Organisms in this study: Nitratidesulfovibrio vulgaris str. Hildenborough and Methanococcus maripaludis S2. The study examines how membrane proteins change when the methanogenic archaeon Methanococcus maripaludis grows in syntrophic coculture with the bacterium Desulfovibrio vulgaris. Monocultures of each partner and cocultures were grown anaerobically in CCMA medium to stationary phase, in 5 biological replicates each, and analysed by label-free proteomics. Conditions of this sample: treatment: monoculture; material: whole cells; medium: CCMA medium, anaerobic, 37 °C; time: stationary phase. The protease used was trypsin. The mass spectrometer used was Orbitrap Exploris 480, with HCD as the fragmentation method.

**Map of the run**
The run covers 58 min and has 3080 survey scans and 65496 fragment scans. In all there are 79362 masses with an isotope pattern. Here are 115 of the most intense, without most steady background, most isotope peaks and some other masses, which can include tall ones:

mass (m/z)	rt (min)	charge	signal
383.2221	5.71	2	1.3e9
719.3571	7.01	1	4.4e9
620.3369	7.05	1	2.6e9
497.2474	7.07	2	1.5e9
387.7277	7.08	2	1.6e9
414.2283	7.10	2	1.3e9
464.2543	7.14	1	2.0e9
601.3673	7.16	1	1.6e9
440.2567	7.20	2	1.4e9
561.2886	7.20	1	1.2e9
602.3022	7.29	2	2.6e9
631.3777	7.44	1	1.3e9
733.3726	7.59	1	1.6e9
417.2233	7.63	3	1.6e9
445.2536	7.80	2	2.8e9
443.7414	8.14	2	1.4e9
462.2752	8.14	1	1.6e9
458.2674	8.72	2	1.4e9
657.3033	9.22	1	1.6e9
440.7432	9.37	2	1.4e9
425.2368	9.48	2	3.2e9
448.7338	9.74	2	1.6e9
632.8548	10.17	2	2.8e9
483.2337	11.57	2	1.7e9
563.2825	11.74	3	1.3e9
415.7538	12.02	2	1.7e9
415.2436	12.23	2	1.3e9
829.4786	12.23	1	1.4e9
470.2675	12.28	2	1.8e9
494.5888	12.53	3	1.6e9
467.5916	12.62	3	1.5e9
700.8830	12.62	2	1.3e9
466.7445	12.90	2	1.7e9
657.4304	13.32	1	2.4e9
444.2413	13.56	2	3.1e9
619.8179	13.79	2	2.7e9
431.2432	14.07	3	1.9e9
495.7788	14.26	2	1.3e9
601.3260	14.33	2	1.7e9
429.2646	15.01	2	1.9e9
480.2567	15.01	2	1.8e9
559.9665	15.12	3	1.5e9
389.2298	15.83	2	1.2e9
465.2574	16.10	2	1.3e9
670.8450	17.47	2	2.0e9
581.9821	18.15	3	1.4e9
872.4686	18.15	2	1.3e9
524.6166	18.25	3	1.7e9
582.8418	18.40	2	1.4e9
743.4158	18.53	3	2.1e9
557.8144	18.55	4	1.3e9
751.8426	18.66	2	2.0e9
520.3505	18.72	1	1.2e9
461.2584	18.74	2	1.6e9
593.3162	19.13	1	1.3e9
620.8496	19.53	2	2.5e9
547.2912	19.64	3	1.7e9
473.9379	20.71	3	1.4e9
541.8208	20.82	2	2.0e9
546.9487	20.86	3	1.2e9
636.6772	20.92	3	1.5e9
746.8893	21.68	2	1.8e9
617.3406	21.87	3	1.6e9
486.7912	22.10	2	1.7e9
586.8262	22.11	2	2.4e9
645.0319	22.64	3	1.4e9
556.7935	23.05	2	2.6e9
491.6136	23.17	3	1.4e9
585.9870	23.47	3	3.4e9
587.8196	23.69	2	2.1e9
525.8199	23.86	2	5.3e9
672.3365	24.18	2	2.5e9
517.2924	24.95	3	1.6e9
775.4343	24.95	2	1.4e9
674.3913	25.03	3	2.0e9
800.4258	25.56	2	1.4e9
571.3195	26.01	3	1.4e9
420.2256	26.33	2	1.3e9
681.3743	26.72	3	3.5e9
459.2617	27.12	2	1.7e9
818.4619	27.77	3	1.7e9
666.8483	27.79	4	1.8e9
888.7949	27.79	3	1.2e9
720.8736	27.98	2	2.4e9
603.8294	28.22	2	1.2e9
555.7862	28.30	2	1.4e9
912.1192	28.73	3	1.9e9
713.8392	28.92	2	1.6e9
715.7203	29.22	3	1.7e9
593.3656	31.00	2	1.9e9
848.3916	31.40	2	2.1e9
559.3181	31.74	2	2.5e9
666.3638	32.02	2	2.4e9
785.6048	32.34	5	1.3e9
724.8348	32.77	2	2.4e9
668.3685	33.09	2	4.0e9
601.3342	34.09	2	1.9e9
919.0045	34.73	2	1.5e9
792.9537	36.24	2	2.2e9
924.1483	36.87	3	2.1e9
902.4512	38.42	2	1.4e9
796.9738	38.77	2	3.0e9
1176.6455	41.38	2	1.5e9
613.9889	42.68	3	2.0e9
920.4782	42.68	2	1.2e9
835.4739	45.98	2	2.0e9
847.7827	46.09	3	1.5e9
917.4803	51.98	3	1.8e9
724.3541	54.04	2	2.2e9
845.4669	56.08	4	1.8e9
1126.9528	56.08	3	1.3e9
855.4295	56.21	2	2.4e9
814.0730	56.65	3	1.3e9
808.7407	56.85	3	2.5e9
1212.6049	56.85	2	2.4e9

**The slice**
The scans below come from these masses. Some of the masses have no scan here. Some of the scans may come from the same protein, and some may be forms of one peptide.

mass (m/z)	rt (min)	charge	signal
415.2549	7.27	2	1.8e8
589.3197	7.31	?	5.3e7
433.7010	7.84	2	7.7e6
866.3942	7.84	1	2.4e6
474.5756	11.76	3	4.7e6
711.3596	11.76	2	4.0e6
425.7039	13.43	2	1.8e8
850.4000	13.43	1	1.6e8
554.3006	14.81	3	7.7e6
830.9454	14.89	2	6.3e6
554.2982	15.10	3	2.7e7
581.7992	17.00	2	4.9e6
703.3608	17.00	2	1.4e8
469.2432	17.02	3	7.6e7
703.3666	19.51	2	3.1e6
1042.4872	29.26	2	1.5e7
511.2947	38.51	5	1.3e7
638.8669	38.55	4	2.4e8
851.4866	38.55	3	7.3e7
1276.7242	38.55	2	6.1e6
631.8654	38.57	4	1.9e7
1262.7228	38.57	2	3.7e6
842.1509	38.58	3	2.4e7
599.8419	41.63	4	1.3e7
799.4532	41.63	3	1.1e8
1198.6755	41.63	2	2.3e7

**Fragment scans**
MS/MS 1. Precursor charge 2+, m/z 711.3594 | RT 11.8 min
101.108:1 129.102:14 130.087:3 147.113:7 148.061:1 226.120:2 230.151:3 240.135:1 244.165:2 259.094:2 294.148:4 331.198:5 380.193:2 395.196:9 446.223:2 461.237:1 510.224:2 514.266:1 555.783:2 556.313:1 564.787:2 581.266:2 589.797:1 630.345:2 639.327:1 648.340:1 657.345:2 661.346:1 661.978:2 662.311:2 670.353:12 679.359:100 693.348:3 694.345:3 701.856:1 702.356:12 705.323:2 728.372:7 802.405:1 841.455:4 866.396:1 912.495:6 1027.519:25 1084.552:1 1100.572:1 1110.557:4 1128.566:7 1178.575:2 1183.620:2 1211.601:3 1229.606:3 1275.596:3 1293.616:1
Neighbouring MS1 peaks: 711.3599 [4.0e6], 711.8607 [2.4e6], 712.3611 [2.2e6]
Annotated peaks: 147.113 is y1, 294.148 is y2, 395.196 is y3, 510.224 is y4, 581.266 is y5, 694.345 is y6, 866.396 is y8, 1178.575 is y11, 589.797 is y11++, 639.327 is y12++, 728.372 is b8, 841.455 is b9, 912.495 is b10, 1027.519 is b11, 514.266 is b11++, 1128.566 is b12, 564.787 is b12++, 1275.596 is b13, 129.102 is y1-H2O, 130.087 is y1-NH3, 230.151 is y2-CH4SO, 331.198 is y3-CH4SO, 446.223 is y4-CH4SO, 630.345 is y6-CH4SO, 226.120 is b3-H2O, 1110.557 is b12-H2O, 555.783 is b12-H2O++, 1211.601 is b13-CH4SO, 1100.572 is a12, 679.359 is p-CH4SO++, 702.356 is p-H2O++, 101.108 is imm K
Call: GSVGVRGDIADTM[+15.9949]K
Posterior probability: 0.99
Other possibilities: n/a
From: Large ribosomal subunit protein uL30 (rpl30, Q6LXD2)

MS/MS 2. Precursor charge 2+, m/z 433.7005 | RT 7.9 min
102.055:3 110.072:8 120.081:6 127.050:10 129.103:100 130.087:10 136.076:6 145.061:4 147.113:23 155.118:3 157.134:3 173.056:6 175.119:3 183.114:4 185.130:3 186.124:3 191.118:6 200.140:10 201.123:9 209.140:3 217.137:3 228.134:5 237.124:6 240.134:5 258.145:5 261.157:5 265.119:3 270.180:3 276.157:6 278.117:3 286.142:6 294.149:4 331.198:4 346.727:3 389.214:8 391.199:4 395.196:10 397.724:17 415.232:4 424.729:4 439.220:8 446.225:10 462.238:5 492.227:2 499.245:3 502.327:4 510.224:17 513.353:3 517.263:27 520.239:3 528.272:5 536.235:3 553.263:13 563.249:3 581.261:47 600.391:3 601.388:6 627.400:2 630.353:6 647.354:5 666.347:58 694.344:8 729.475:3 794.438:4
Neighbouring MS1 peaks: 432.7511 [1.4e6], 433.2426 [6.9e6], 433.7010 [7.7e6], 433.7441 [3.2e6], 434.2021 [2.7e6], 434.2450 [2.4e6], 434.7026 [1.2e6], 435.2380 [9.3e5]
Against scan 1, this peptide measures about 555.32 Da lighter. Shared peaks include scan 1's y1, y2, y3, y4, y5 and y6. Moved by the same mass: scan 1's b8 to 173.056 (b2 here), b9 to 286.142 (b3 here).
Annotated peaks: 147.113 is y1, 294.149 is y2, 395.196 is y3, 510.224 is y4, 581.261 is y5, 694.344 is y6, 173.056 is b2, 286.142 is b3, 129.103 is y1-H2O, 130.087 is y1-NH3, 331.198 is y3-CH4SO, 446.225 is y4-CH4SO, 517.263 is y5-CH4SO, 563.249 is y5-H2O, 145.061 is a2, 258.145 is a3
Call: GDIADTM[+15.9949]K
Posterior probability: 0.99
Other possibilities: n/a
From: Large ribosomal subunit protein uL30 (rpl30, Q6LXD2)

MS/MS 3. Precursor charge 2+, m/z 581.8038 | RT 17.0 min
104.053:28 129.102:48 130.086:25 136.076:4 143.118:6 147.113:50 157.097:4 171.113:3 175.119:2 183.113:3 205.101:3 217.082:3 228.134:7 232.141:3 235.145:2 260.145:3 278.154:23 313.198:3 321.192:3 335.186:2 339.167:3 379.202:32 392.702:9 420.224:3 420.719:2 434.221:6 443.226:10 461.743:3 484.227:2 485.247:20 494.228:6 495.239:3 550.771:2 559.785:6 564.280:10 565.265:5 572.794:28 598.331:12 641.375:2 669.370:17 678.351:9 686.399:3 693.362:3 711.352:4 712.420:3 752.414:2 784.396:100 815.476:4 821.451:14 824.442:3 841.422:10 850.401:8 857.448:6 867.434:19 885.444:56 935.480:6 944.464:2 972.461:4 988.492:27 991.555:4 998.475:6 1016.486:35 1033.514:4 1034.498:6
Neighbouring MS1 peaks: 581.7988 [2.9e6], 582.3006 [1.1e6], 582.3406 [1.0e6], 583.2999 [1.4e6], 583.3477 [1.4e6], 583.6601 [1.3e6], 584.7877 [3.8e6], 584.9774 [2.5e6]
Annotated peaks: 147.113 is y1, 278.154 is y2, 379.202 is y3, 494.228 is y4, 565.265 is y5, 678.351 is y6, 850.401 is y8, 157.097 is b2, 313.198 is b3, 485.247 is b5, 598.331 is b6, 669.370 is b7, 335.186 is b7++, 784.396 is b8, 392.702 is b8++, 885.444 is b9, 443.226 is b9++, 1016.486 is b10, 130.086 is y1-NH3, 260.145 is y2-H2O, 988.492 is y9-H2O, 495.239 is y9-NH3++, 867.434 is b9-H2O, 434.221 is b9-H2O++, 998.475 is b10-H2O, 129.102 is a2, 641.375 is a7, 857.448 is a9, 572.794 is p-H2O++, 217.082 is DT internal, 104.053 is imm M
Call: GVRGDIADTMK
Posterior probability: 0.99
Other possibilities: n/a
From: Large ribosomal subunit protein uL30 (rpl30, Q6LXD2)

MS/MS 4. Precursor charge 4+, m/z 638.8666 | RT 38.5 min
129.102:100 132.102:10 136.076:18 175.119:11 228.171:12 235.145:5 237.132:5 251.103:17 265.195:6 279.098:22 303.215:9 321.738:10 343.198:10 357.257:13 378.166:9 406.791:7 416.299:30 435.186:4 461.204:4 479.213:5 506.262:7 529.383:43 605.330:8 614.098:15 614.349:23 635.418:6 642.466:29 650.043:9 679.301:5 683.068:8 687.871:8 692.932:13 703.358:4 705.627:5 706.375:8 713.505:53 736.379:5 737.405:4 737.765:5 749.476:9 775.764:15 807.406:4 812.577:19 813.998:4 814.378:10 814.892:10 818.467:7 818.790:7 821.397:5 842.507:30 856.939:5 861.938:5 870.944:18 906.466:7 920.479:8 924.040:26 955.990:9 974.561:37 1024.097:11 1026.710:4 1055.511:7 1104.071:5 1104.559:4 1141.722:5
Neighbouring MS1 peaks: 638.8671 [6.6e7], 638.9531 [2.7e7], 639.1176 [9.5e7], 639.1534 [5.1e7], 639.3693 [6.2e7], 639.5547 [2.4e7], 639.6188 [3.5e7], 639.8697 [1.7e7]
Annotated peaks: 175.119 is y1, 303.215 is y2, 416.299 is y3, 529.383 is y4, 265.195 is y4++, 642.466 is y5, 321.738 is y5++, 713.505 is y6, 357.257 is y6++, 812.577 is y7, 406.791 is y7++, 1026.710 is y9, 635.418 is y11++, 692.932 is y12++, 749.476 is y13++, 813.998 is y14++, 842.507 is y15++, 924.040 is y16++, 974.561 is y17++, 650.043 is y17+++, 1024.097 is y18++, 683.068 is y18+++, 775.764 is y20+++, 818.467 is y21+++, 614.098 is y21++++, 228.171 is b2, 343.198 is b3, 506.262 is b4, 605.330 is b5, 706.375 is b6, 1055.511 is b9, 870.944 is b15++, 920.479 is b16++, 955.990 is b17++, 861.938 is b15-H2O++, 251.103 is DY-CO internal, 279.098 is DY internal, 378.166 is DYV internal, 479.213 is DYVT internal, 136.076 is imm Y, 614.349 is y21++++ isotope
Call: VKDYVTYGEIDKDTLVALILKR
Posterior probability: 0.99
Other possibilities: n/a
From: Large ribosomal subunit protein uL30 (rpl30, Q6LXD2)

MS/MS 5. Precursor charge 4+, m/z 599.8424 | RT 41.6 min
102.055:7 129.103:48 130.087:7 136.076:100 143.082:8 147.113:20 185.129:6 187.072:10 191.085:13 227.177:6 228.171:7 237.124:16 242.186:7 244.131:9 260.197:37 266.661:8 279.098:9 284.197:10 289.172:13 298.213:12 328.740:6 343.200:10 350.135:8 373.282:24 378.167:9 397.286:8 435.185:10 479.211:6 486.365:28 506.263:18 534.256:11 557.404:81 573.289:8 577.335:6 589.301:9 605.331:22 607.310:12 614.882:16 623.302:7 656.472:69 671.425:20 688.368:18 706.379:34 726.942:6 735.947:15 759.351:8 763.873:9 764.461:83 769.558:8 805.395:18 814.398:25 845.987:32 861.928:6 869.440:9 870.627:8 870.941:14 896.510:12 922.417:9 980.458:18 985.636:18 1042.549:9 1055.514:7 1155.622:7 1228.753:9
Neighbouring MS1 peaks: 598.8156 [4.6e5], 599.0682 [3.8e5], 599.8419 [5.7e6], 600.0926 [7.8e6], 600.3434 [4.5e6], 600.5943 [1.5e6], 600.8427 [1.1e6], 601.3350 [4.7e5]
Compared with scan 4, this peptide measures about 156.10 Da lighter. The peaks in common include scan 4's b2, b3, b4, b5, b6, b9 and b15++. Shifted by that mass: that scan's y2 to 147.113 (y1 here), y3 to 260.197 (y2 here), y4 to 373.282 (y3 here), y5 to 486.365 (y4 here), y6 to 557.404 (y5 here).
Annotated peaks: 147.113 is y1, 260.197 is y2, 373.282 is y3, 486.365 is y4, 557.404 is y5, 656.472 is y6, 328.740 is y6++, 769.558 is y7, 985.636 is y9, 1228.753 is y11, 614.882 is y11++, 671.425 is y12++, 735.947 is y13++, 764.461 is y14++, 845.987 is y15++, 896.510 is y16++, 228.171 is b2, 343.200 is b3, 506.263 is b4, 605.331 is b5, 706.379 is b6, 869.440 is b7, 1055.514 is b9, 763.873 is b13++, 814.398 is b14++, 870.941 is b15++, 129.103 is y1-H2O, 130.087 is y1-NH3, 242.186 is y2-H2O, 726.942 is y13-H2O++, 688.368 is b6-H2O, 805.395 is b14-H2O++, 861.928 is b15-H2O++, 577.335 is a5, 185.129 is AL internal, 187.072 is GE internal, 227.177 is LI internal, 244.131 is KD internal, 279.098 is DY internal, 284.197 is LVA internal, 298.213 is ALI internal, 350.135 is YGE internal, 378.167 is DYV internal, 102.055 is imm E, 136.076 is imm Y
Call: VKDYVTYGEIDKDTLVALILK
Posterior probability: 0.99
Other possibilities: n/a
From: Large ribosomal subunit protein uL30 (rpl30, Q6LXD2)

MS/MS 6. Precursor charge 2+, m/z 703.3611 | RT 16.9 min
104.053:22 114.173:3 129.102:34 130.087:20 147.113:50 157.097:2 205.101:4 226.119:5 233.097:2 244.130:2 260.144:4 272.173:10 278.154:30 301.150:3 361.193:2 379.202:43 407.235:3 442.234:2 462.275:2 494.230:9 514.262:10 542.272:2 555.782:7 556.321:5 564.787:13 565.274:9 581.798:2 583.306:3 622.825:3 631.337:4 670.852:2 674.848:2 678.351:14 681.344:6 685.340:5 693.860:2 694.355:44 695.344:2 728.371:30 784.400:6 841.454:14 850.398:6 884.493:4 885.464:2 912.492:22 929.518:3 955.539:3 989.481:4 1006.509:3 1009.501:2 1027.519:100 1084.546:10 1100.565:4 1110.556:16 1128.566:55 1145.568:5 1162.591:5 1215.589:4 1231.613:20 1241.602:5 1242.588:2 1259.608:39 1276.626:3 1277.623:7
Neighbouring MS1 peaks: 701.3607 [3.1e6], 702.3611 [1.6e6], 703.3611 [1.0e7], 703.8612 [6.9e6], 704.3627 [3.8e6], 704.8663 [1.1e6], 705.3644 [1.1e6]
Against scan 1, this peptide measures about 16.00 Da lighter. Shared peaks include scan 1's b8, b9, b10, b11, b11++, b12, b12++ and y1. Moved by the same mass: that scan's b13 to 1259.608, y2 to 278.154, y3 to 379.202, y4 to 494.230, y6 to 678.351.
Annotated peaks: 147.113 is y1, 278.154 is y2, 379.202 is y3, 494.230 is y4, 678.351 is y6, 850.398 is y8, 1006.509 is y9, 1162.591 is y11, 581.798 is y11++, 631.337 is y12++, 674.848 is y13++, 244.130 is b3, 301.150 is b4, 556.321 is b6, 728.371 is b8, 841.454 is b9, 912.492 is b10, 1027.519 is b11, 514.262 is b11++, 1128.566 is b12, 564.787 is b12++, 1259.608 is b13, 129.102 is y1-H2O, 130.087 is y1-NH3, 260.144 is y2-H2O, 361.193 is y3-H2O, 989.481 is y9-NH3, 1145.568 is y11-NH3, 622.825 is y12-NH3++, 226.119 is b3-H2O, 1009.501 is b11-H2O, 1110.556 is b12-H2O, 555.782 is b12-H2O++, 1241.602 is b13-H2O, 1242.588 is b13-NH3, 884.493 is a10, 1100.565 is a12, 1231.613 is a13, 694.355 is p-H2O++, 157.097 is VG internal, 205.101 is TM-CO internal, 233.097 is TM internal, 104.053 is imm M
Call: GSVGVRGDIADTMK
Posterior probability: 0.99
Other possibilities: n/a
From: Large ribosomal subunit protein uL30 (rpl30, Q6LXD2)

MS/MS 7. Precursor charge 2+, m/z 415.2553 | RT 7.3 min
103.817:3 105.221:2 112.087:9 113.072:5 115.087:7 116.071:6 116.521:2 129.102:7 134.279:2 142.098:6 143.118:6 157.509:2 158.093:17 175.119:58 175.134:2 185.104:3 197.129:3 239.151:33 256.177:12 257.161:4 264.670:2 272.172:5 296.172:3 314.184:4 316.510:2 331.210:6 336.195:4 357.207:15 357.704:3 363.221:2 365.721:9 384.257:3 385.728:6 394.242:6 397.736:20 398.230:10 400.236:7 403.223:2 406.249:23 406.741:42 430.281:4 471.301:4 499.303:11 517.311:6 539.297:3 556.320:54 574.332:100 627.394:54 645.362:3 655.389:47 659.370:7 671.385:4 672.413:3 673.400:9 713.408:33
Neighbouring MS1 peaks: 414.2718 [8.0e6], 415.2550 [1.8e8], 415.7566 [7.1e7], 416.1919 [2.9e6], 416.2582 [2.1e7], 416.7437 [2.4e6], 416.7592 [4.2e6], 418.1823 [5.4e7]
Annotated peaks: 175.119 is y1, 331.210 is y3, 430.281 is y4, 517.311 is y5, 574.332 is y6, 365.721 is y7++, 256.177 is b2, 400.236 is b4, 499.303 is b5, 556.320 is b6, 655.389 is b7, 158.093 is y1-NH3, 257.161 is y2-NH3, 314.184 is y3-NH3, 713.408 is y7-NH3, 357.207 is y7-NH3++, 239.151 is b2-NH3, 296.172 is b3-NH3, 539.297 is b6-NH3, 627.394 is a7, 406.249 is p-H2O++, 406.741 is p-NH3++, 112.087 is imm R-NH3
Call: VRGSVGVR
Posterior probability: 0.99
Other possibilities: n/a
From: Large ribosomal subunit protein uL30 (rpl30, Q6LXD2)

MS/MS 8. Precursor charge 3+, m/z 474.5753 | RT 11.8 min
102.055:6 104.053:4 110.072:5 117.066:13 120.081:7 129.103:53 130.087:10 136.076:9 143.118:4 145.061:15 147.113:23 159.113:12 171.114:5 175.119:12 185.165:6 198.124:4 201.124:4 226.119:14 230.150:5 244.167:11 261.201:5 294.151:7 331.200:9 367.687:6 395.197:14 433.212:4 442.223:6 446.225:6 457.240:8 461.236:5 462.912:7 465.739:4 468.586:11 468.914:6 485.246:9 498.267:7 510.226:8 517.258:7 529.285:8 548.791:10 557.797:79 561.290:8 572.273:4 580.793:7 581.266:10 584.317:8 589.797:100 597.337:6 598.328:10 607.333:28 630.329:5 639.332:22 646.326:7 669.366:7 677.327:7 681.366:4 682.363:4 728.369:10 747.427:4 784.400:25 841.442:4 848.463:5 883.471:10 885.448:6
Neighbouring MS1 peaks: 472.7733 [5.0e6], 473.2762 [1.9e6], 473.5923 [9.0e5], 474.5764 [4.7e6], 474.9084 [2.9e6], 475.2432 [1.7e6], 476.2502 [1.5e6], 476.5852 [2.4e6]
Same neutral mass as scan 1, at another charge and at about the same time. The peaks in common include scan 1's b9, y1, y2, y3, y4, y5, y11++ and y12++.
Annotated peaks: 147.113 is y1, 294.151 is y2, 395.197 is y3, 510.226 is y4, 581.266 is y5, 561.290 is y10++, 589.797 is y11++, 639.332 is y12++, 145.061 is b2, 728.369 is b8, 841.442 is b9, 129.103 is y1-H2O, 130.087 is y1-NH3, 230.150 is y2-CH4SO, 331.200 is y3-CH4SO, 446.225 is y4-CH4SO, 677.327 is y6-NH3, 529.285 is y10-CH4SO++, 557.797 is y11-CH4SO++, 580.793 is y11-H2O++, 607.333 is y12-CH4SO++, 630.329 is y12-H2O++, 226.119 is b3-H2O, 117.066 is a2, 104.053 is imm M
Call: GSVGVRGDIADTM[+15.9949]K
Posterior probability: 0.99
Other possibilities: n/a
From: Large ribosomal subunit protein uL30 (rpl30, Q6LXD2)

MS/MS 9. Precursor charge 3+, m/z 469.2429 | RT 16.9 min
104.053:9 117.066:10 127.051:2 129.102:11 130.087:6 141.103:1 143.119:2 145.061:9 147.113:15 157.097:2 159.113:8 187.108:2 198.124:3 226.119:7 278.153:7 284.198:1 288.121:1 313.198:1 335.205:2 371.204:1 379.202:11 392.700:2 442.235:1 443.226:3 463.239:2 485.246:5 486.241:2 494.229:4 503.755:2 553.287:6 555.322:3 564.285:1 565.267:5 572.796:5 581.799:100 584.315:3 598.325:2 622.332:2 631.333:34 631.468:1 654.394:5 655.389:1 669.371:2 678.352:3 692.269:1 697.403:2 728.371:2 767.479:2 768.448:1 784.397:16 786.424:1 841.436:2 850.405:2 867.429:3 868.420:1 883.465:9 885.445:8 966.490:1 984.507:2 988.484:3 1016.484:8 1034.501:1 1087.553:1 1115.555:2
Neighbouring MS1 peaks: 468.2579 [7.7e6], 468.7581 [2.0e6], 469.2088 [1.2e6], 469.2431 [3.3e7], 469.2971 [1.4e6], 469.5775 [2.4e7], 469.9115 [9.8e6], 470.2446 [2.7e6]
Same neutral mass as scan 6, at another charge and at about the same time. Recurring here: scan 6's y1, y2, y3, y4, y6, y8, y11++ and y12++.
Annotated peaks: 147.113 is y1, 278.153 is y2, 379.202 is y3, 494.229 is y4, 565.267 is y5, 678.352 is y6, 850.405 is y8, 503.755 is y9++, 553.287 is y10++, 581.799 is y11++, 631.333 is y12++, 145.061 is b2, 728.371 is b8, 129.102 is y1-H2O, 130.087 is y1-NH3, 988.484 is y9-H2O, 1087.553 is y10-H2O, 572.796 is y11-H2O++, 622.332 is y12-H2O++, 127.051 is b2-H2O, 226.119 is b3-H2O, 117.066 is a2, 463.239 is p-H2O+++, 157.097 is VG internal, 159.113 is SV-CO internal, 187.108 is SV internal, 288.121 is ADT internal, 313.198 is GVR internal, 104.053 is imm M
Call: GSVGVRGDIADTMK
Posterior probability: 0.99
Other possibilities: n/a
From: Large ribosomal subunit protein uL30 (rpl30, Q6LXD2)
Likely co-fragmented peptide: GLIVAIHSK/2 at m/z 469.30, with 284.198 is b3, 371.204 is y3, 555.322 is y5, 654.394 is y6, 767.479 is y7

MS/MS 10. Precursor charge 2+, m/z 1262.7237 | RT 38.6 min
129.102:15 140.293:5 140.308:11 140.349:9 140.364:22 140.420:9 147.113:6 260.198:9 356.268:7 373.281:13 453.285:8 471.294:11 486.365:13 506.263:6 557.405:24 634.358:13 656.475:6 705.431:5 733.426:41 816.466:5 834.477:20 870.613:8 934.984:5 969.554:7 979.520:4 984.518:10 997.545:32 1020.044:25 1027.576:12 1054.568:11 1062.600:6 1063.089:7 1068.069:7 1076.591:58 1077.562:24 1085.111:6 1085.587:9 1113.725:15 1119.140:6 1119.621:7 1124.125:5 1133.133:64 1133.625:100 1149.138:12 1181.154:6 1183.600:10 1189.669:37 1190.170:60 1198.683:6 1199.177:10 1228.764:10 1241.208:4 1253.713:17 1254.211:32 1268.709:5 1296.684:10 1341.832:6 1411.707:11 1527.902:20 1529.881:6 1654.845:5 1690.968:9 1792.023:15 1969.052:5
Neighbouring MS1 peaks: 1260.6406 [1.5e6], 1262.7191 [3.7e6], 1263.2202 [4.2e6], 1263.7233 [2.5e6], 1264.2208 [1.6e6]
Compared with scan 5, the neutral mass is about 128.09 Da heavier. Recurring here: scan 5's y1, y2, y3, y4, y5, y6 and y11. Moved by the same mass: scan 5's b2 to 356.268 (b3 here), b3 to 471.294 (b4 here), b4 to 634.358 (b5 here), b5 to 733.426 (b6 here), b6 to 834.477 (b7 here).
Annotated peaks: 147.113 is y1, 260.198 is y2, 373.281 is y3, 486.365 is y4, 557.405 is y5, 656.475 is y6, 870.613 is y8, 1113.725 is y10, 1228.764 is y11, 1341.832 is y12, 1527.902 is y14, 1690.968 is y15, 1792.023 is y16, 1027.576 is y18++, 1149.138 is y20++, 1198.683 is y21++, 356.268 is b3, 471.294 is b4, 634.358 is b5, 733.426 is b6, 834.477 is b7, 997.545 is b8, 1054.568 is b9, 1183.600 is b10, 1296.684 is b11, 1411.707 is b12, 1654.845 is b14, 934.984 is b16++, 984.518 is b17++, 1020.044 is b18++, 1076.591 is b19++, 1133.133 is b20++, 1189.669 is b21++, 129.102 is y1-H2O, 1190.170 is y21-NH3++, 453.285 is b4-H2O, 816.466 is b7-H2O, 979.520 is b8-H2O, 1068.069 is b19-NH3++, 1124.125 is b20-H2O++, 1181.154 is b21-NH3++, 705.431 is a6, 1253.713 is p-H2O++, 1254.211 is p-NH3++, 506.263 is VKDY internal, 1133.625 is b20++ isotope, 1199.177 is y21++ isotope
Call: KVKDYVTYGEIDKDTLVALILK
Posterior probability: 0.99
Other possibilities: n/a
From: Large ribosomal subunit protein uL30 (rpl30, Q6LXD2)

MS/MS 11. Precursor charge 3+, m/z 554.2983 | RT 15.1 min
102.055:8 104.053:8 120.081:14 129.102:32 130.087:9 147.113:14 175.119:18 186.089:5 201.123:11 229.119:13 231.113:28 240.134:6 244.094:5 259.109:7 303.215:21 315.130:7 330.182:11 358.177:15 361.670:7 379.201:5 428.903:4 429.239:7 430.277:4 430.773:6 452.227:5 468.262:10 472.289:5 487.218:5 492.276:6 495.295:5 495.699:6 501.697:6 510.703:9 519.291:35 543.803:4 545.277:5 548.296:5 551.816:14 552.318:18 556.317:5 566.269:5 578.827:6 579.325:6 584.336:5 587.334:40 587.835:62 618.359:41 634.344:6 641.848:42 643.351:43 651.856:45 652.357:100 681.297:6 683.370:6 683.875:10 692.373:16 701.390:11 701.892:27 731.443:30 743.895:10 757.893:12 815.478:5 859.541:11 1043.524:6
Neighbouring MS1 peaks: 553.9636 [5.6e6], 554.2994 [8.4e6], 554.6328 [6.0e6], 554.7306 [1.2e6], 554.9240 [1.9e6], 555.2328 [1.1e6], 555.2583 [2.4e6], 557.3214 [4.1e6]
Compared with scan 6, the neutral mass is about 255.17 Da heavier. Recurring here: that scan's y1 and y3. Moved by the same mass, divided by the ion's charge: that scan's b4 to 556.317 (b6 here), b11++ to 641.848 (b13++ here), b12++ to 692.373 (b14++ here).
Annotated peaks: 147.113 is y1, 379.201 is y3, 556.317 is b6, 492.276 is b10++, 584.336 is b12++, 641.848 is b13++, 692.373 is b14++, 757.893 is b15++, 129.102 is y1-H2O, 130.087 is y1-NH3, 120.081 is b2-NH3++, 683.370 is b14-H2O++, 548.296 is p-H2O+++, 104.053 is imm M, 683.875 is b14-H2O++ isotope
Call: VRGSVGVRGDIADTMK
Posterior probability: 0.90
Other possibilities: n/a
From: Large ribosomal subunit protein uL30 (rpl30, Q6LXD2)

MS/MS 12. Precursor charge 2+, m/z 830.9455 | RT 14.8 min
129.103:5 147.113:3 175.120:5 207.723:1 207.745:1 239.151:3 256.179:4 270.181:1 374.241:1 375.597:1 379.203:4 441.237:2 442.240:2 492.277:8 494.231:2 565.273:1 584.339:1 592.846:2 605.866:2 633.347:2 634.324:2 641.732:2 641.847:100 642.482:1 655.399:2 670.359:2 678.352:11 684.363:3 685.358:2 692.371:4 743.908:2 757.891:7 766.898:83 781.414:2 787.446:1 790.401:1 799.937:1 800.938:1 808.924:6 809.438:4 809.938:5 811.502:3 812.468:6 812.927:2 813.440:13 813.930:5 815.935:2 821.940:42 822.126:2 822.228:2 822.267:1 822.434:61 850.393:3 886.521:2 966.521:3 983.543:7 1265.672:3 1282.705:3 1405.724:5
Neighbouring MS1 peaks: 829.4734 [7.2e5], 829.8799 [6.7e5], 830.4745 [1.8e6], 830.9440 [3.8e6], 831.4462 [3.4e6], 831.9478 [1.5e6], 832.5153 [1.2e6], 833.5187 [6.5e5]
Same neutral mass as scan 11, at another charge and at about the same time. Recurring here: that scan's b10++, b12++, b13++, b14++, b15++, y1 and y3.
Annotated peaks: 147.113 is y1, 379.203 is y3, 494.231 is y4, 565.273 is y5, 678.352 is y6, 850.393 is y8, 1405.724 is y14, 781.414 is y15++, 256.179 is b2, 655.399 is b7, 811.502 is b8, 983.543 is b10, 492.277 is b10++, 584.339 is b12++, 1282.705 is b13, 641.847 is b13++, 692.371 is b14++, 757.891 is b15++, 129.103 is y1-H2O, 239.151 is b2-NH3, 966.521 is b10-NH3, 1265.672 is b13-NH3, 633.347 is b13-NH3++, 821.940 is p-H2O++, 822.434 is p-NH3++, 442.240 is RGDI internal
Call: VRGSVGVRGDIADTMK
Posterior probability: 0.99
Other possibilities: n/a
From: Large ribosomal subunit protein uL30 (rpl30, Q6LXD2)

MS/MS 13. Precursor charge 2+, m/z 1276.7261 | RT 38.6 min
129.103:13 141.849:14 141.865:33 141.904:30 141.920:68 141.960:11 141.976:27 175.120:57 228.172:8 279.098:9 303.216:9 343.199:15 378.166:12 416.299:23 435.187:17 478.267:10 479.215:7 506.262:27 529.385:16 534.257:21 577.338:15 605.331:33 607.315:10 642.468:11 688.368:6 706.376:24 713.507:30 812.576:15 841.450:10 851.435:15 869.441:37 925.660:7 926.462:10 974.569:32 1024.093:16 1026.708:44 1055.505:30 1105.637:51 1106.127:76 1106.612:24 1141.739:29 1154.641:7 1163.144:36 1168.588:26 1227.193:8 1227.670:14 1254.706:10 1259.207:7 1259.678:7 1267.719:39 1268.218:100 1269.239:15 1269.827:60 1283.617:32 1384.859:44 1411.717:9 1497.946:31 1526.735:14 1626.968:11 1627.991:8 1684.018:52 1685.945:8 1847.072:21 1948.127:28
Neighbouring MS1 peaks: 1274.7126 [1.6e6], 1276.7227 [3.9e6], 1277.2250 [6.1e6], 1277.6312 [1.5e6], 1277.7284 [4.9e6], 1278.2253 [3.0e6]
The same neutral mass as scan 4, at another charge and at about the same time. Shared peaks include that scan's y3, y4, y5, y6, y7, y9, y17++ and y18++.
Annotated peaks: 175.120 is y1, 303.216 is y2, 416.299 is y3, 529.385 is y4, 642.468 is y5, 713.507 is y6, 812.576 is y7, 925.660 is y8, 1026.708 is y9, 1141.739 is y10, 1269.827 is y11, 1384.859 is y12, 1497.946 is y13, 1626.968 is y14, 1684.018 is y15, 1847.072 is y16, 1948.127 is y17, 974.569 is y17++, 1024.093 is y18++, 1105.637 is y19++, 1163.144 is y20++, 1227.193 is y21++, 228.172 is b2, 343.199 is b3, 506.262 is b4, 605.331 is b5, 706.376 is b6, 869.441 is b7, 926.462 is b8, 1055.505 is b9, 1168.588 is b10, 1283.617 is b11, 1411.717 is b12, 1526.735 is b13, 1154.641 is y20-NH3++, 688.368 is b6-H2O, 851.435 is b7-H2O, 478.267 is a4, 577.338 is a5, 841.450 is a7, 1267.719 is p-H2O++, 1268.218 is p-NH3++, 279.098 is DY internal, 378.166 is DYV internal, 479.215 is DYVT internal
Call: VKDYVTYGEIDKDTLVALILKR
Posterior probability: 0.99
Other possibilities: n/a
From: Large ribosomal subunit protein uL30 (rpl30, Q6LXD2)

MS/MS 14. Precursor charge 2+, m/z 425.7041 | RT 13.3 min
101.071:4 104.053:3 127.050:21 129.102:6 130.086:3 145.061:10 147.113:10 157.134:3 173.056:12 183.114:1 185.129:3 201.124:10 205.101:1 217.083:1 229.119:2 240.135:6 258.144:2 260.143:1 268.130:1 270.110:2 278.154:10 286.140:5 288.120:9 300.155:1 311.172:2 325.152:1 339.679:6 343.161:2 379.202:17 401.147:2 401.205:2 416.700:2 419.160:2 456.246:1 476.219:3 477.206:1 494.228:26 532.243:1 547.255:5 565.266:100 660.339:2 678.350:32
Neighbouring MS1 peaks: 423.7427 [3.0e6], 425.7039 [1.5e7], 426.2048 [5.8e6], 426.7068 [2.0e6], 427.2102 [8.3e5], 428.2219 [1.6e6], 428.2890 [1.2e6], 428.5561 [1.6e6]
Relative to scan 2, the neutral mass is about 15.99 Da lighter. The peaks in common include scan 2's b2, b3 and y1. Moved by the same mass: that scan's y2 to 278.154, y3 to 379.202, y4 to 494.228, y5 to 565.266, y6 to 678.350.
Annotated peaks: 147.113 is y1, 278.154 is y2, 379.202 is y3, 494.228 is y4, 565.266 is y5, 678.350 is y6, 339.679 is y6++, 173.056 is b2, 286.140 is b3, 129.102 is y1-H2O, 130.086 is y1-NH3, 260.143 is y2-H2O, 476.219 is y4-H2O, 477.206 is y4-NH3, 547.255 is y5-H2O, 660.339 is y6-H2O, 268.130 is b3-H2O, 145.061 is a2, 258.144 is a3, 416.700 is p-H2O++, 157.134 is IA-CO internal, 185.129 is IA internal, 201.124 is DI-CO internal, 217.083 is DT internal, 229.119 is DI internal, 270.110 is ADT-H2O internal, 288.120 is ADT internal, 300.155 is DIA internal, 401.205 is IADT internal, 419.160 is ADTM internal, 104.053 is imm M
Call: GDIADTMK
Posterior probability: 0.99
Other possibilities: n/a
From: Large ribosomal subunit protein uL30 (rpl30, Q6LXD2)

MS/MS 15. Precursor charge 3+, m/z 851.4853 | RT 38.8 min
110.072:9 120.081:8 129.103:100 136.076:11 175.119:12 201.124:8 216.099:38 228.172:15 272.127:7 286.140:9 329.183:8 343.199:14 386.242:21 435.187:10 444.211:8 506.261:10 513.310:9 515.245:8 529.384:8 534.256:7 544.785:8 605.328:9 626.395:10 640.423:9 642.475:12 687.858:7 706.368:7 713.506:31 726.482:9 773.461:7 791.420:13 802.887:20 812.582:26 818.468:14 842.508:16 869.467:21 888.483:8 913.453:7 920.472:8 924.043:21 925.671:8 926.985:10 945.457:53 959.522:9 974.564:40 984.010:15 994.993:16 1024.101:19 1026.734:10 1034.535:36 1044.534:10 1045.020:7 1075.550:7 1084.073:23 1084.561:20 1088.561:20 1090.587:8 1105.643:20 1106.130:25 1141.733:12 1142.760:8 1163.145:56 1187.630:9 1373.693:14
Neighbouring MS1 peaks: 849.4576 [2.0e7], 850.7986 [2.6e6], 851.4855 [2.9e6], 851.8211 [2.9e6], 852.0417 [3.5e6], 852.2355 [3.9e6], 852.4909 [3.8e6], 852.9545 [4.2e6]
Same neutral mass as scan 4, in a different charge state and at about the same time. Shared peaks include scan 4's y5, y6, y7, y15++, y16++, y17++, y18++ and y21+++.
Annotated peaks: 175.119 is y1, 529.384 is y4, 642.475 is y5, 713.506 is y6, 812.582 is y7, 925.671 is y8, 1141.733 is y10, 842.508 is y15++, 924.043 is y16++, 974.564 is y17++, 1024.101 is y18++, 1105.643 is y19++, 1163.145 is y20++, 818.468 is y21+++, 228.172 is b2, 343.199 is b3, 506.261 is b4, 605.328 is b5, 706.368 is b6, 920.472 is b16++, 136.076 is imm Y
Call: VKDYVTYGEIDKDTLVALILKR
Posterior probability: 0.99
Other possibilities: n/a
From: Large ribosomal subunit protein uL30 (rpl30, Q6LXD2)

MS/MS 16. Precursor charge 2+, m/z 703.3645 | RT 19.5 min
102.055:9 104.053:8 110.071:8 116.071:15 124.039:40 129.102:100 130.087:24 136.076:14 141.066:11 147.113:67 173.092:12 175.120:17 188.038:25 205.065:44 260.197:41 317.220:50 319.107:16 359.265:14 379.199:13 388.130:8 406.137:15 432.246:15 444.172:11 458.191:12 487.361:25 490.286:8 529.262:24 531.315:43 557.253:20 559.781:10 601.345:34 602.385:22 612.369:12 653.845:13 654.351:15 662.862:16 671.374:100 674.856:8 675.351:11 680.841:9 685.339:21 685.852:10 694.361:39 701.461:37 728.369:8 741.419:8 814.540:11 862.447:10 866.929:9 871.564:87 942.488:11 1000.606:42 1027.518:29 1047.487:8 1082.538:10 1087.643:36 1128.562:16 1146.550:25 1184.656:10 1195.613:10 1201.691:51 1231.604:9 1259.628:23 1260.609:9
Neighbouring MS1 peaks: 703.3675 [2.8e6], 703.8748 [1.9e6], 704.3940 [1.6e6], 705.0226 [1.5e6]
The same precursor as scan 6, but 3 min later. The peaks in common include that scan's b8, b11, b12, b13, y1, y3 and y13++.
Annotated peaks: 147.113 is y1, 379.199 is y3, 674.856 is y13++, 728.369 is b8, 1027.518 is b11, 1128.562 is b12, 1259.628 is b13, 129.102 is y1-H2O, 130.087 is y1-NH3, 1231.604 is a13, 694.361 is p-H2O++, 104.053 is imm M
Call: GSVGVRGDIADTMK
Posterior probability: 0.90
Other possibilities: n/a
From: Large ribosomal subunit protein uL30 (rpl30, Q6LXD2)

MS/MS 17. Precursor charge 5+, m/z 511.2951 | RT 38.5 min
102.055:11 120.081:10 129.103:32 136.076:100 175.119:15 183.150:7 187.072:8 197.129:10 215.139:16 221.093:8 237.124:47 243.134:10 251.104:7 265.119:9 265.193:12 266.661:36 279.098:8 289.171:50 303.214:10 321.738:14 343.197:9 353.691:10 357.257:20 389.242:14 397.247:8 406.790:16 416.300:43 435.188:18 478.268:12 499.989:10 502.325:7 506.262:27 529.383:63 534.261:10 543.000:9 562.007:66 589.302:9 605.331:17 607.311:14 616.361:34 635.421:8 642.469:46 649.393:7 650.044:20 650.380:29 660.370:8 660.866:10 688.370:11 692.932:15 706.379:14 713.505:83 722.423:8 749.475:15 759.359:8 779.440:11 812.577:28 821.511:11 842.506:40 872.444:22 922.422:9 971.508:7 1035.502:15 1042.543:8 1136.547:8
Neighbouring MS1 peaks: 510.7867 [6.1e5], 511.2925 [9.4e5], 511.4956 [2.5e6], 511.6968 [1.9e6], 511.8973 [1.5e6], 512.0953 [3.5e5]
The same neutral mass as scan 13, at another charge and at about the same time. The peaks in common include scan 13's b6, y1, y2, y3, y4, y5, y6 and y7.
Annotated peaks: 175.119 is y1, 303.214 is y2, 416.300 is y3, 529.383 is y4, 265.193 is y4++, 642.469 is y5, 321.738 is y5++, 713.505 is y6, 357.257 is y6++, 812.577 is y7, 406.790 is y7++, 635.421 is y11++, 692.932 is y12++, 749.475 is y13++, 499.989 is y13+++, 543.000 is y14+++, 842.506 is y15++, 562.007 is y15+++, 616.361 is y16+++, 650.044 is y17+++, 343.197 is b3, 506.262 is b4, 605.331 is b5, 706.379 is b6, 353.691 is b6++, 688.370 is b6-H2O, 478.268 is a4, 187.072 is GE internal, 197.129 is TL-H2O internal, 215.139 is TL internal, 221.093 is YG internal, 237.124 is TY-CO internal, 243.134 is EI internal, 251.104 is DY-CO internal, 265.119 is TY internal, 279.098 is DY internal, 102.055 is imm E, 136.076 is imm Y, 650.380 is y17+++ isotope
Call: VKDYVTYGEIDKDTLVALILKR
Posterior probability: 0.99
Other possibilities: n/a
From: Large ribosomal subunit protein uL30 (rpl30, Q6LXD2)

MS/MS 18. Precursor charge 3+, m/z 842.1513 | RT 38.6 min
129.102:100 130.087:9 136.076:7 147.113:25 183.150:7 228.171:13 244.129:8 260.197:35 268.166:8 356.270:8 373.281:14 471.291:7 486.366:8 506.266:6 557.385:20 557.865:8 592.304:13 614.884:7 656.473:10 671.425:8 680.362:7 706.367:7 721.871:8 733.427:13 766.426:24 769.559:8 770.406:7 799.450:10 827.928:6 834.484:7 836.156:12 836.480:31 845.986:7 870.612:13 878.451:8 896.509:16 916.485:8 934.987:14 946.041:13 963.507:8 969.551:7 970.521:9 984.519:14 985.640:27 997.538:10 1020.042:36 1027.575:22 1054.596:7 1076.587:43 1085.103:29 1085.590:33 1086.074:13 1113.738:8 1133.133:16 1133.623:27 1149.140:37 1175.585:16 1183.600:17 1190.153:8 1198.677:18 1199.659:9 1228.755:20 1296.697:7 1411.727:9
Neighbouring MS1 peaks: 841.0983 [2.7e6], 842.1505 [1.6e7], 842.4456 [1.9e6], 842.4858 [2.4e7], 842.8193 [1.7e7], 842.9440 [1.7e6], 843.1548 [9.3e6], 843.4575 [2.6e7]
The same neutral mass as scan 10, in a different charge state and at about the same time. The peaks in common include that scan's y4, y6, y8, y10, y11, y18++, y20++ and y21++.
Annotated peaks: 147.113 is y1, 260.197 is y2, 373.281 is y3, 486.366 is y4, 656.473 is y6, 769.559 is y7, 870.612 is y8, 985.640 is y9, 1113.738 is y10, 1228.755 is y11, 614.884 is y11++, 671.425 is y12++, 845.986 is y15++, 896.509 is y16++, 946.041 is y17++, 1027.575 is y18++, 1085.103 is y19++, 1149.140 is y20++, 766.426 is y20+++, 1198.677 is y21++, 799.450 is y21+++, 228.171 is b2, 356.270 is b3, 471.291 is b4, 733.427 is b6, 834.484 is b7, 997.538 is b8, 1183.600 is b10, 592.304 is b10++, 1296.697 is b11, 1411.727 is b12, 706.367 is b12++, 770.406 is b13++, 827.928 is b14++, 878.451 is b15++, 934.987 is b16++, 984.519 is b17++, 1020.042 is b18++, 1076.587 is b19++, 1133.133 is b20++, 129.102 is y1-H2O, 130.087 is y1-NH3, 1190.153 is y21-NH3++, 836.156 is p-H2O+++, 836.480 is p-NH3+++, 244.129 is KD internal, 506.266 is VKDY internal, 136.076 is imm Y
Call: KVKDYVTYGEIDKDTLVALILK
Posterior probability: 0.99
Other possibilities: n/a
From: Large ribosomal subunit protein uL30 (rpl30, Q6LXD2)

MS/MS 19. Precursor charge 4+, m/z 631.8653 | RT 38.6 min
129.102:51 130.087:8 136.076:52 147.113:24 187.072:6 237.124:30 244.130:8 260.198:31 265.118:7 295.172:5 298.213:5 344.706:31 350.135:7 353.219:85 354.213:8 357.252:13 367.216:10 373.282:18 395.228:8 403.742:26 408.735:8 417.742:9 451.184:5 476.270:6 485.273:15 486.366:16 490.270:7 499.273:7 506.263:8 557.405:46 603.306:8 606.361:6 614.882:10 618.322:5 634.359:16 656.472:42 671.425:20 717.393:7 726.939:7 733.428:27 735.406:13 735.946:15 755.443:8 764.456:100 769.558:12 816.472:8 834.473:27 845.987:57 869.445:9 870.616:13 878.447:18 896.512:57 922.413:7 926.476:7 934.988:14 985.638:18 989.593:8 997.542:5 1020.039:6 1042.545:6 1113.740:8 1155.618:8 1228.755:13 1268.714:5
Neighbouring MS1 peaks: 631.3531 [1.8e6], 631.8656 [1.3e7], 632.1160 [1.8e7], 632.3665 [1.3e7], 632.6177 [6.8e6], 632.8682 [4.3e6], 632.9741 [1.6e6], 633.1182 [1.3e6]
The same neutral mass as scan 18, in a different charge state and at about the same time. Recurring here: that scan's y6, y7, y9, y11, y11++, y12++, y15++ and y16++.
Annotated peaks: 147.113 is y1, 260.198 is y2, 373.282 is y3, 486.366 is y4, 557.405 is y5, 656.472 is y6, 769.558 is y7, 985.638 is y9, 1228.755 is y11, 614.882 is y11++, 671.425 is y12++, 735.946 is y13++, 764.456 is y14++, 845.987 is y15++, 896.512 is y16++, 634.359 is b5, 733.428 is b6, 367.216 is b6++, 834.473 is b7, 417.742 is b7++, 997.542 is b8, 499.273 is b8++, 878.447 is b15++, 934.988 is b16++, 1020.039 is b18++, 129.102 is y1-H2O, 130.087 is y1-NH3, 726.939 is y13-H2O++, 816.472 is b7-H2O, 408.735 is b7-H2O++, 490.270 is b8-H2O++, 869.445 is b15-H2O++, 926.476 is b16-NH3++, 606.361 is a5, 187.072 is GE internal, 237.124 is TY-CO internal, 244.130 is KD internal, 265.118 is TY internal, 298.213 is ALI internal, 350.135 is YGE internal, 451.184 is TYGE internal, 506.263 is VKDY internal, 136.076 is imm Y
Call: KVKDYVTYGEIDKDTLVALILK
Posterior probability: 0.99
Other possibilities: n/a
From: Large ribosomal subunit protein uL30 (rpl30, Q6LXD2)

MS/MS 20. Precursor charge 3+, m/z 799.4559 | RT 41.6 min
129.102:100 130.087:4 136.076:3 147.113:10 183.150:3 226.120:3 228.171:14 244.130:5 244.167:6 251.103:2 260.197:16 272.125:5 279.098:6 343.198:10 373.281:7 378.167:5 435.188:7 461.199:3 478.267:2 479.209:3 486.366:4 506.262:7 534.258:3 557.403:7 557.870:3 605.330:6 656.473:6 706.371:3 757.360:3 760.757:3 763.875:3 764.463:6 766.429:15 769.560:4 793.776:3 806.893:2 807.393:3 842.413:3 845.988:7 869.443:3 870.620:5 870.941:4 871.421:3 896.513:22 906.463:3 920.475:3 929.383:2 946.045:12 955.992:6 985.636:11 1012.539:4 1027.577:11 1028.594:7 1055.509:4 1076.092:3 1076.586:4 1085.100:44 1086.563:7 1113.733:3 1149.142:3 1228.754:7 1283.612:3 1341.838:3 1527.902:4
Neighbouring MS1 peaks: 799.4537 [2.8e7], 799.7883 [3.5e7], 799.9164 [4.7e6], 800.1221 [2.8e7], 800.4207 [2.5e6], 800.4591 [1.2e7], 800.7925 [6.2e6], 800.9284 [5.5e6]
Same neutral mass as scan 5, at another charge and at about the same time. Recurring here: scan 5's y4, y5, y6, y7, y9, y11, y15++ and y16++.
Annotated peaks: 147.113 is y1, 260.197 is y2, 373.281 is y3, 486.366 is y4, 557.403 is y5, 656.473 is y6, 769.560 is y7, 985.636 is y9, 1113.733 is y10, 1228.754 is y11, 1341.838 is y12, 1527.902 is y14, 845.988 is y15++, 896.513 is y16++, 946.045 is y17++, 1027.577 is y18++, 1085.100 is y19++, 1149.142 is y20++, 766.429 is y20+++, 228.171 is b2, 343.198 is b3, 506.262 is b4, 605.330 is b5, 869.443 is b7, 1055.509 is b9, 1283.612 is b11, 763.875 is b13++, 870.941 is b15++, 920.475 is b16++, 955.992 is b17++, 1012.539 is b18++, 129.102 is y1-H2O, 130.087 is y1-NH3, 1076.092 is y19-H2O++, 1076.586 is y19-NH3++, 478.267 is a4, 793.776 is p-NH3+++, 244.130 is KD internal, 251.103 is DY-CO internal, 279.098 is DY internal, 378.167 is DYV internal, 136.076 is imm Y
Call: VKDYVTYGEIDKDTLVALILK
Posterior probability: 0.99
Other possibilities: n/a
From: Large ribosomal subunit protein uL30 (rpl30, Q6LXD2)

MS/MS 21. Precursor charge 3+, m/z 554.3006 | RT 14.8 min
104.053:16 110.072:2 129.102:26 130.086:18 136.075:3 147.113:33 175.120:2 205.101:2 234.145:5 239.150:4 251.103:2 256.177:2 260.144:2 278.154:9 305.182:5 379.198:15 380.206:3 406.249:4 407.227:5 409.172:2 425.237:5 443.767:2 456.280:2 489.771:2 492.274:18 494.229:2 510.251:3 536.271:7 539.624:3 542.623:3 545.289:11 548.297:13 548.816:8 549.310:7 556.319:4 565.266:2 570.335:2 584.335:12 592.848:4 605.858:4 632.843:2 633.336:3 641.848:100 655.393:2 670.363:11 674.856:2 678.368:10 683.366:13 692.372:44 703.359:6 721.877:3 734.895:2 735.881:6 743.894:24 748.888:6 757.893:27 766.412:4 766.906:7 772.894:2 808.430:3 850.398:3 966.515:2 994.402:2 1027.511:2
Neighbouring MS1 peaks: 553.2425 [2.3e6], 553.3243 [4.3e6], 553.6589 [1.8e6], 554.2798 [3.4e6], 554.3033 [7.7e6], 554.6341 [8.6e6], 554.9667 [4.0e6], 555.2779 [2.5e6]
Same neutral mass as scan 12, at another charge and at about the same time. The peaks in common include that scan's b13++, b14++, b15++, y1, y3, y4, y5 and y8.
Annotated peaks: 147.113 is y1, 278.154 is y2, 379.198 is y3, 494.229 is y4, 565.266 is y5, 850.398 is y8, 674.856 is y13++, 703.359 is y14++, 256.177 is b2, 556.319 is b6, 655.393 is b7, 406.249 is b8++, 492.274 is b10++, 548.816 is b11++, 584.335 is b12++, 641.848 is b13++, 692.372 is b14++, 757.893 is b15++, 129.102 is y1-H2O, 130.086 is y1-NH3, 260.144 is y2-H2O, 772.894 is y15-NH3++, 239.150 is b2-NH3, 966.515 is b10-NH3, 632.843 is b13-H2O++, 633.336 is b13-NH3++, 683.366 is b14-H2O++, 748.888 is b15-H2O++, 548.297 is p-H2O+++, 104.053 is imm M
Call: VRGSVGVRGDIADTMK
Posterior probability: 0.99
Other possibilities: n/a
From: Large ribosomal subunit protein uL30 (rpl30, Q6LXD2)

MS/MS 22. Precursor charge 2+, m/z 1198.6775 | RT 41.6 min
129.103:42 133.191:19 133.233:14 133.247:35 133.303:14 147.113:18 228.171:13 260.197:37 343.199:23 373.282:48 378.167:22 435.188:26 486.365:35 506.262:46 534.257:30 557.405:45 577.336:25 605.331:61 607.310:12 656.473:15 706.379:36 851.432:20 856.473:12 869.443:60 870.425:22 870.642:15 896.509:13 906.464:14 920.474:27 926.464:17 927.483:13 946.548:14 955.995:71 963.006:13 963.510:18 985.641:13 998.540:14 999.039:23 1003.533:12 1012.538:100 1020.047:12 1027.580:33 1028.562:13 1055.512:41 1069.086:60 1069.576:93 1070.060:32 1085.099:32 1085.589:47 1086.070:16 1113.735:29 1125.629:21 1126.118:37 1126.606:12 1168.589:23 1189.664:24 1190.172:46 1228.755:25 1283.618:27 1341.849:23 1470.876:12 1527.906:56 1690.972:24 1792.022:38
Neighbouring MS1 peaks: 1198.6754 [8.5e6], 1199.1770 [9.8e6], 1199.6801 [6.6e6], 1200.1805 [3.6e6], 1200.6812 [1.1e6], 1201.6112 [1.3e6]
The same neutral mass as scan 5, at another charge and at about the same time. The peaks in common include scan 5's y2, y3, y4, y5, y6, y9, y11 and y16++.
Annotated peaks: 147.113 is y1, 260.197 is y2, 373.282 is y3, 486.365 is y4, 557.405 is y5, 656.473 is y6, 985.641 is y9, 1113.735 is y10, 1228.755 is y11, 1341.849 is y12, 1470.876 is y13, 1527.906 is y14, 1690.972 is y15, 1792.022 is y16, 896.509 is y16++, 1027.580 is y18++, 1085.099 is y19++, 228.171 is b2, 343.199 is b3, 506.262 is b4, 605.331 is b5, 706.379 is b6, 869.443 is b7, 926.464 is b8, 1055.512 is b9, 1168.589 is b10, 1283.618 is b11, 920.474 is b16++, 955.995 is b17++, 1012.538 is b18++, 1069.086 is b19++, 1125.629 is b20++, 129.103 is y1-H2O, 851.432 is b7-H2O, 1003.533 is b18-H2O++, 577.336 is a5, 1189.664 is p-H2O++, 1190.172 is p-NH3++, 378.167 is DYV internal
Call: VKDYVTYGEIDKDTLVALILK
Posterior probability: 0.99
Other possibilities: n/a
From: Large ribosomal subunit protein uL30 (rpl30, Q6LXD2)

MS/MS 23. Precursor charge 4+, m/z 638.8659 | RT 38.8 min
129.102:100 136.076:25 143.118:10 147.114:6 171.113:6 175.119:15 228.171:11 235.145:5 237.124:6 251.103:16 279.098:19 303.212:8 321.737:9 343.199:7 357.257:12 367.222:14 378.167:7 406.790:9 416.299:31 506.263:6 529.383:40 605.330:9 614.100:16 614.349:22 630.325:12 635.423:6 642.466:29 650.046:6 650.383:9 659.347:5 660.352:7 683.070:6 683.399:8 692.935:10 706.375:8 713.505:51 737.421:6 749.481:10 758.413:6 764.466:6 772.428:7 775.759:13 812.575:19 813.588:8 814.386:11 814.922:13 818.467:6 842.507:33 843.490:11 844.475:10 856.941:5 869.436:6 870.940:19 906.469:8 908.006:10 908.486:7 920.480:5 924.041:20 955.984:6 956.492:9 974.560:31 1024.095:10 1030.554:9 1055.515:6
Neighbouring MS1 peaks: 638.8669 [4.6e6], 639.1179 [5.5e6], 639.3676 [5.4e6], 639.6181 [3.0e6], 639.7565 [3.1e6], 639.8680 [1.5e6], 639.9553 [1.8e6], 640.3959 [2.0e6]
The same neutral mass as scan 15, in a different charge state and at about the same time. Shared peaks include scan 15's y5, y6, y7, y15++, y16++, y17++, y18++ and y21+++.
Annotated peaks: 175.119 is y1, 303.212 is y2, 416.299 is y3, 529.383 is y4, 642.466 is y5, 321.737 is y5++, 713.505 is y6, 357.257 is y6++, 812.575 is y7, 406.790 is y7++, 635.423 is y11++, 692.935 is y12++, 749.481 is y13++, 842.507 is y15++, 924.041 is y16++, 974.560 is y17++, 650.046 is y17+++, 1024.095 is y18++, 683.070 is y18+++, 737.421 is y19+++, 775.759 is y20+++, 818.467 is y21+++, 614.100 is y21++++, 228.171 is b2, 343.199 is b3, 506.263 is b4, 605.330 is b5, 706.375 is b6, 869.436 is b7, 1055.515 is b9, 814.386 is b14++, 870.940 is b15++, 920.480 is b16++, 955.984 is b17++, 143.118 is VA-CO internal, 171.113 is VA internal, 251.103 is DY-CO internal, 279.098 is DY internal, 378.167 is DYV internal, 136.076 is imm Y, 614.349 is y21++++ isotope, 650.383 is y17+++ isotope, 683.399 is y18+++ isotope, 956.492 is b17++ isotope
Call: VKDYVTYGEIDKDTLVALILKR
Posterior probability: 0.99
Other possibilities: n/a
From: Large ribosomal subunit protein uL30 (rpl30, Q6LXD2)

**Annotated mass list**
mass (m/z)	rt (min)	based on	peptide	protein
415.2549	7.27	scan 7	VRGSVGVR	rpl30
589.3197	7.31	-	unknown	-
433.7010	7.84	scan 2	GDIADTM[+15.9949]K	rpl30
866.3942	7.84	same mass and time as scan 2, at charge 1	GDIADTM[+15.9949]K	rpl30
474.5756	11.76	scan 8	GSVGVRGDIADTM[+15.9949]K	rpl30
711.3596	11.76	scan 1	GSVGVRGDIADTM[+15.9949]K	rpl30
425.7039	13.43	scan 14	GDIADTMK	rpl30
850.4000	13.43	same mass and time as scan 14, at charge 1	GDIADTMK	rpl30
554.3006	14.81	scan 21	VRGSVGVRGDIADTMK	rpl30
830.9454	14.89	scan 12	VRGSVGVRGDIADTMK	rpl30
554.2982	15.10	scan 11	VRGSVGVRGDIADTMK	rpl30
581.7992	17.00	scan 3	GVRGDIADTMK	rpl30
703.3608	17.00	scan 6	GSVGVRGDIADTMK	rpl30
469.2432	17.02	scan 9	GSVGVRGDIADTMK	rpl30
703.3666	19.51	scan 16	GSVGVRGDIADTMK	rpl30
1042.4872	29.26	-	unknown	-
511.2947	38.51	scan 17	VKDYVTYGEIDKDTLVALILKR	rpl30
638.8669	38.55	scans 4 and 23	VKDYVTYGEIDKDTLVALILKR	rpl30
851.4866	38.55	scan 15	VKDYVTYGEIDKDTLVALILKR	rpl30
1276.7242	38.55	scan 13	VKDYVTYGEIDKDTLVALILKR	rpl30
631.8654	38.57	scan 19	KVKDYVTYGEIDKDTLVALILK	rpl30
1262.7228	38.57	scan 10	KVKDYVTYGEIDKDTLVALILK	rpl30
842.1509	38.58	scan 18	KVKDYVTYGEIDKDTLVALILK	rpl30
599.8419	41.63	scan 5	VKDYVTYGEIDKDTLVALILK	rpl30
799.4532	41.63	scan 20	VKDYVTYGEIDKDTLVALILK	rpl30
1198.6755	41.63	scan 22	VKDYVTYGEIDKDTLVALILK	rpl30

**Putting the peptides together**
- Scans 1, 2, 3, 4, 5, 6, 7, 8, 9, 10, 11, 12, 13, 14, 15, 16, 17, 18, 19, 20, 21, 22 and 23: 8 peptides of Large ribosomal subunit protein uL30 (rpl30, Q6LXD2). These scans cover residues 8-23 and 48-70 of its 154 residues.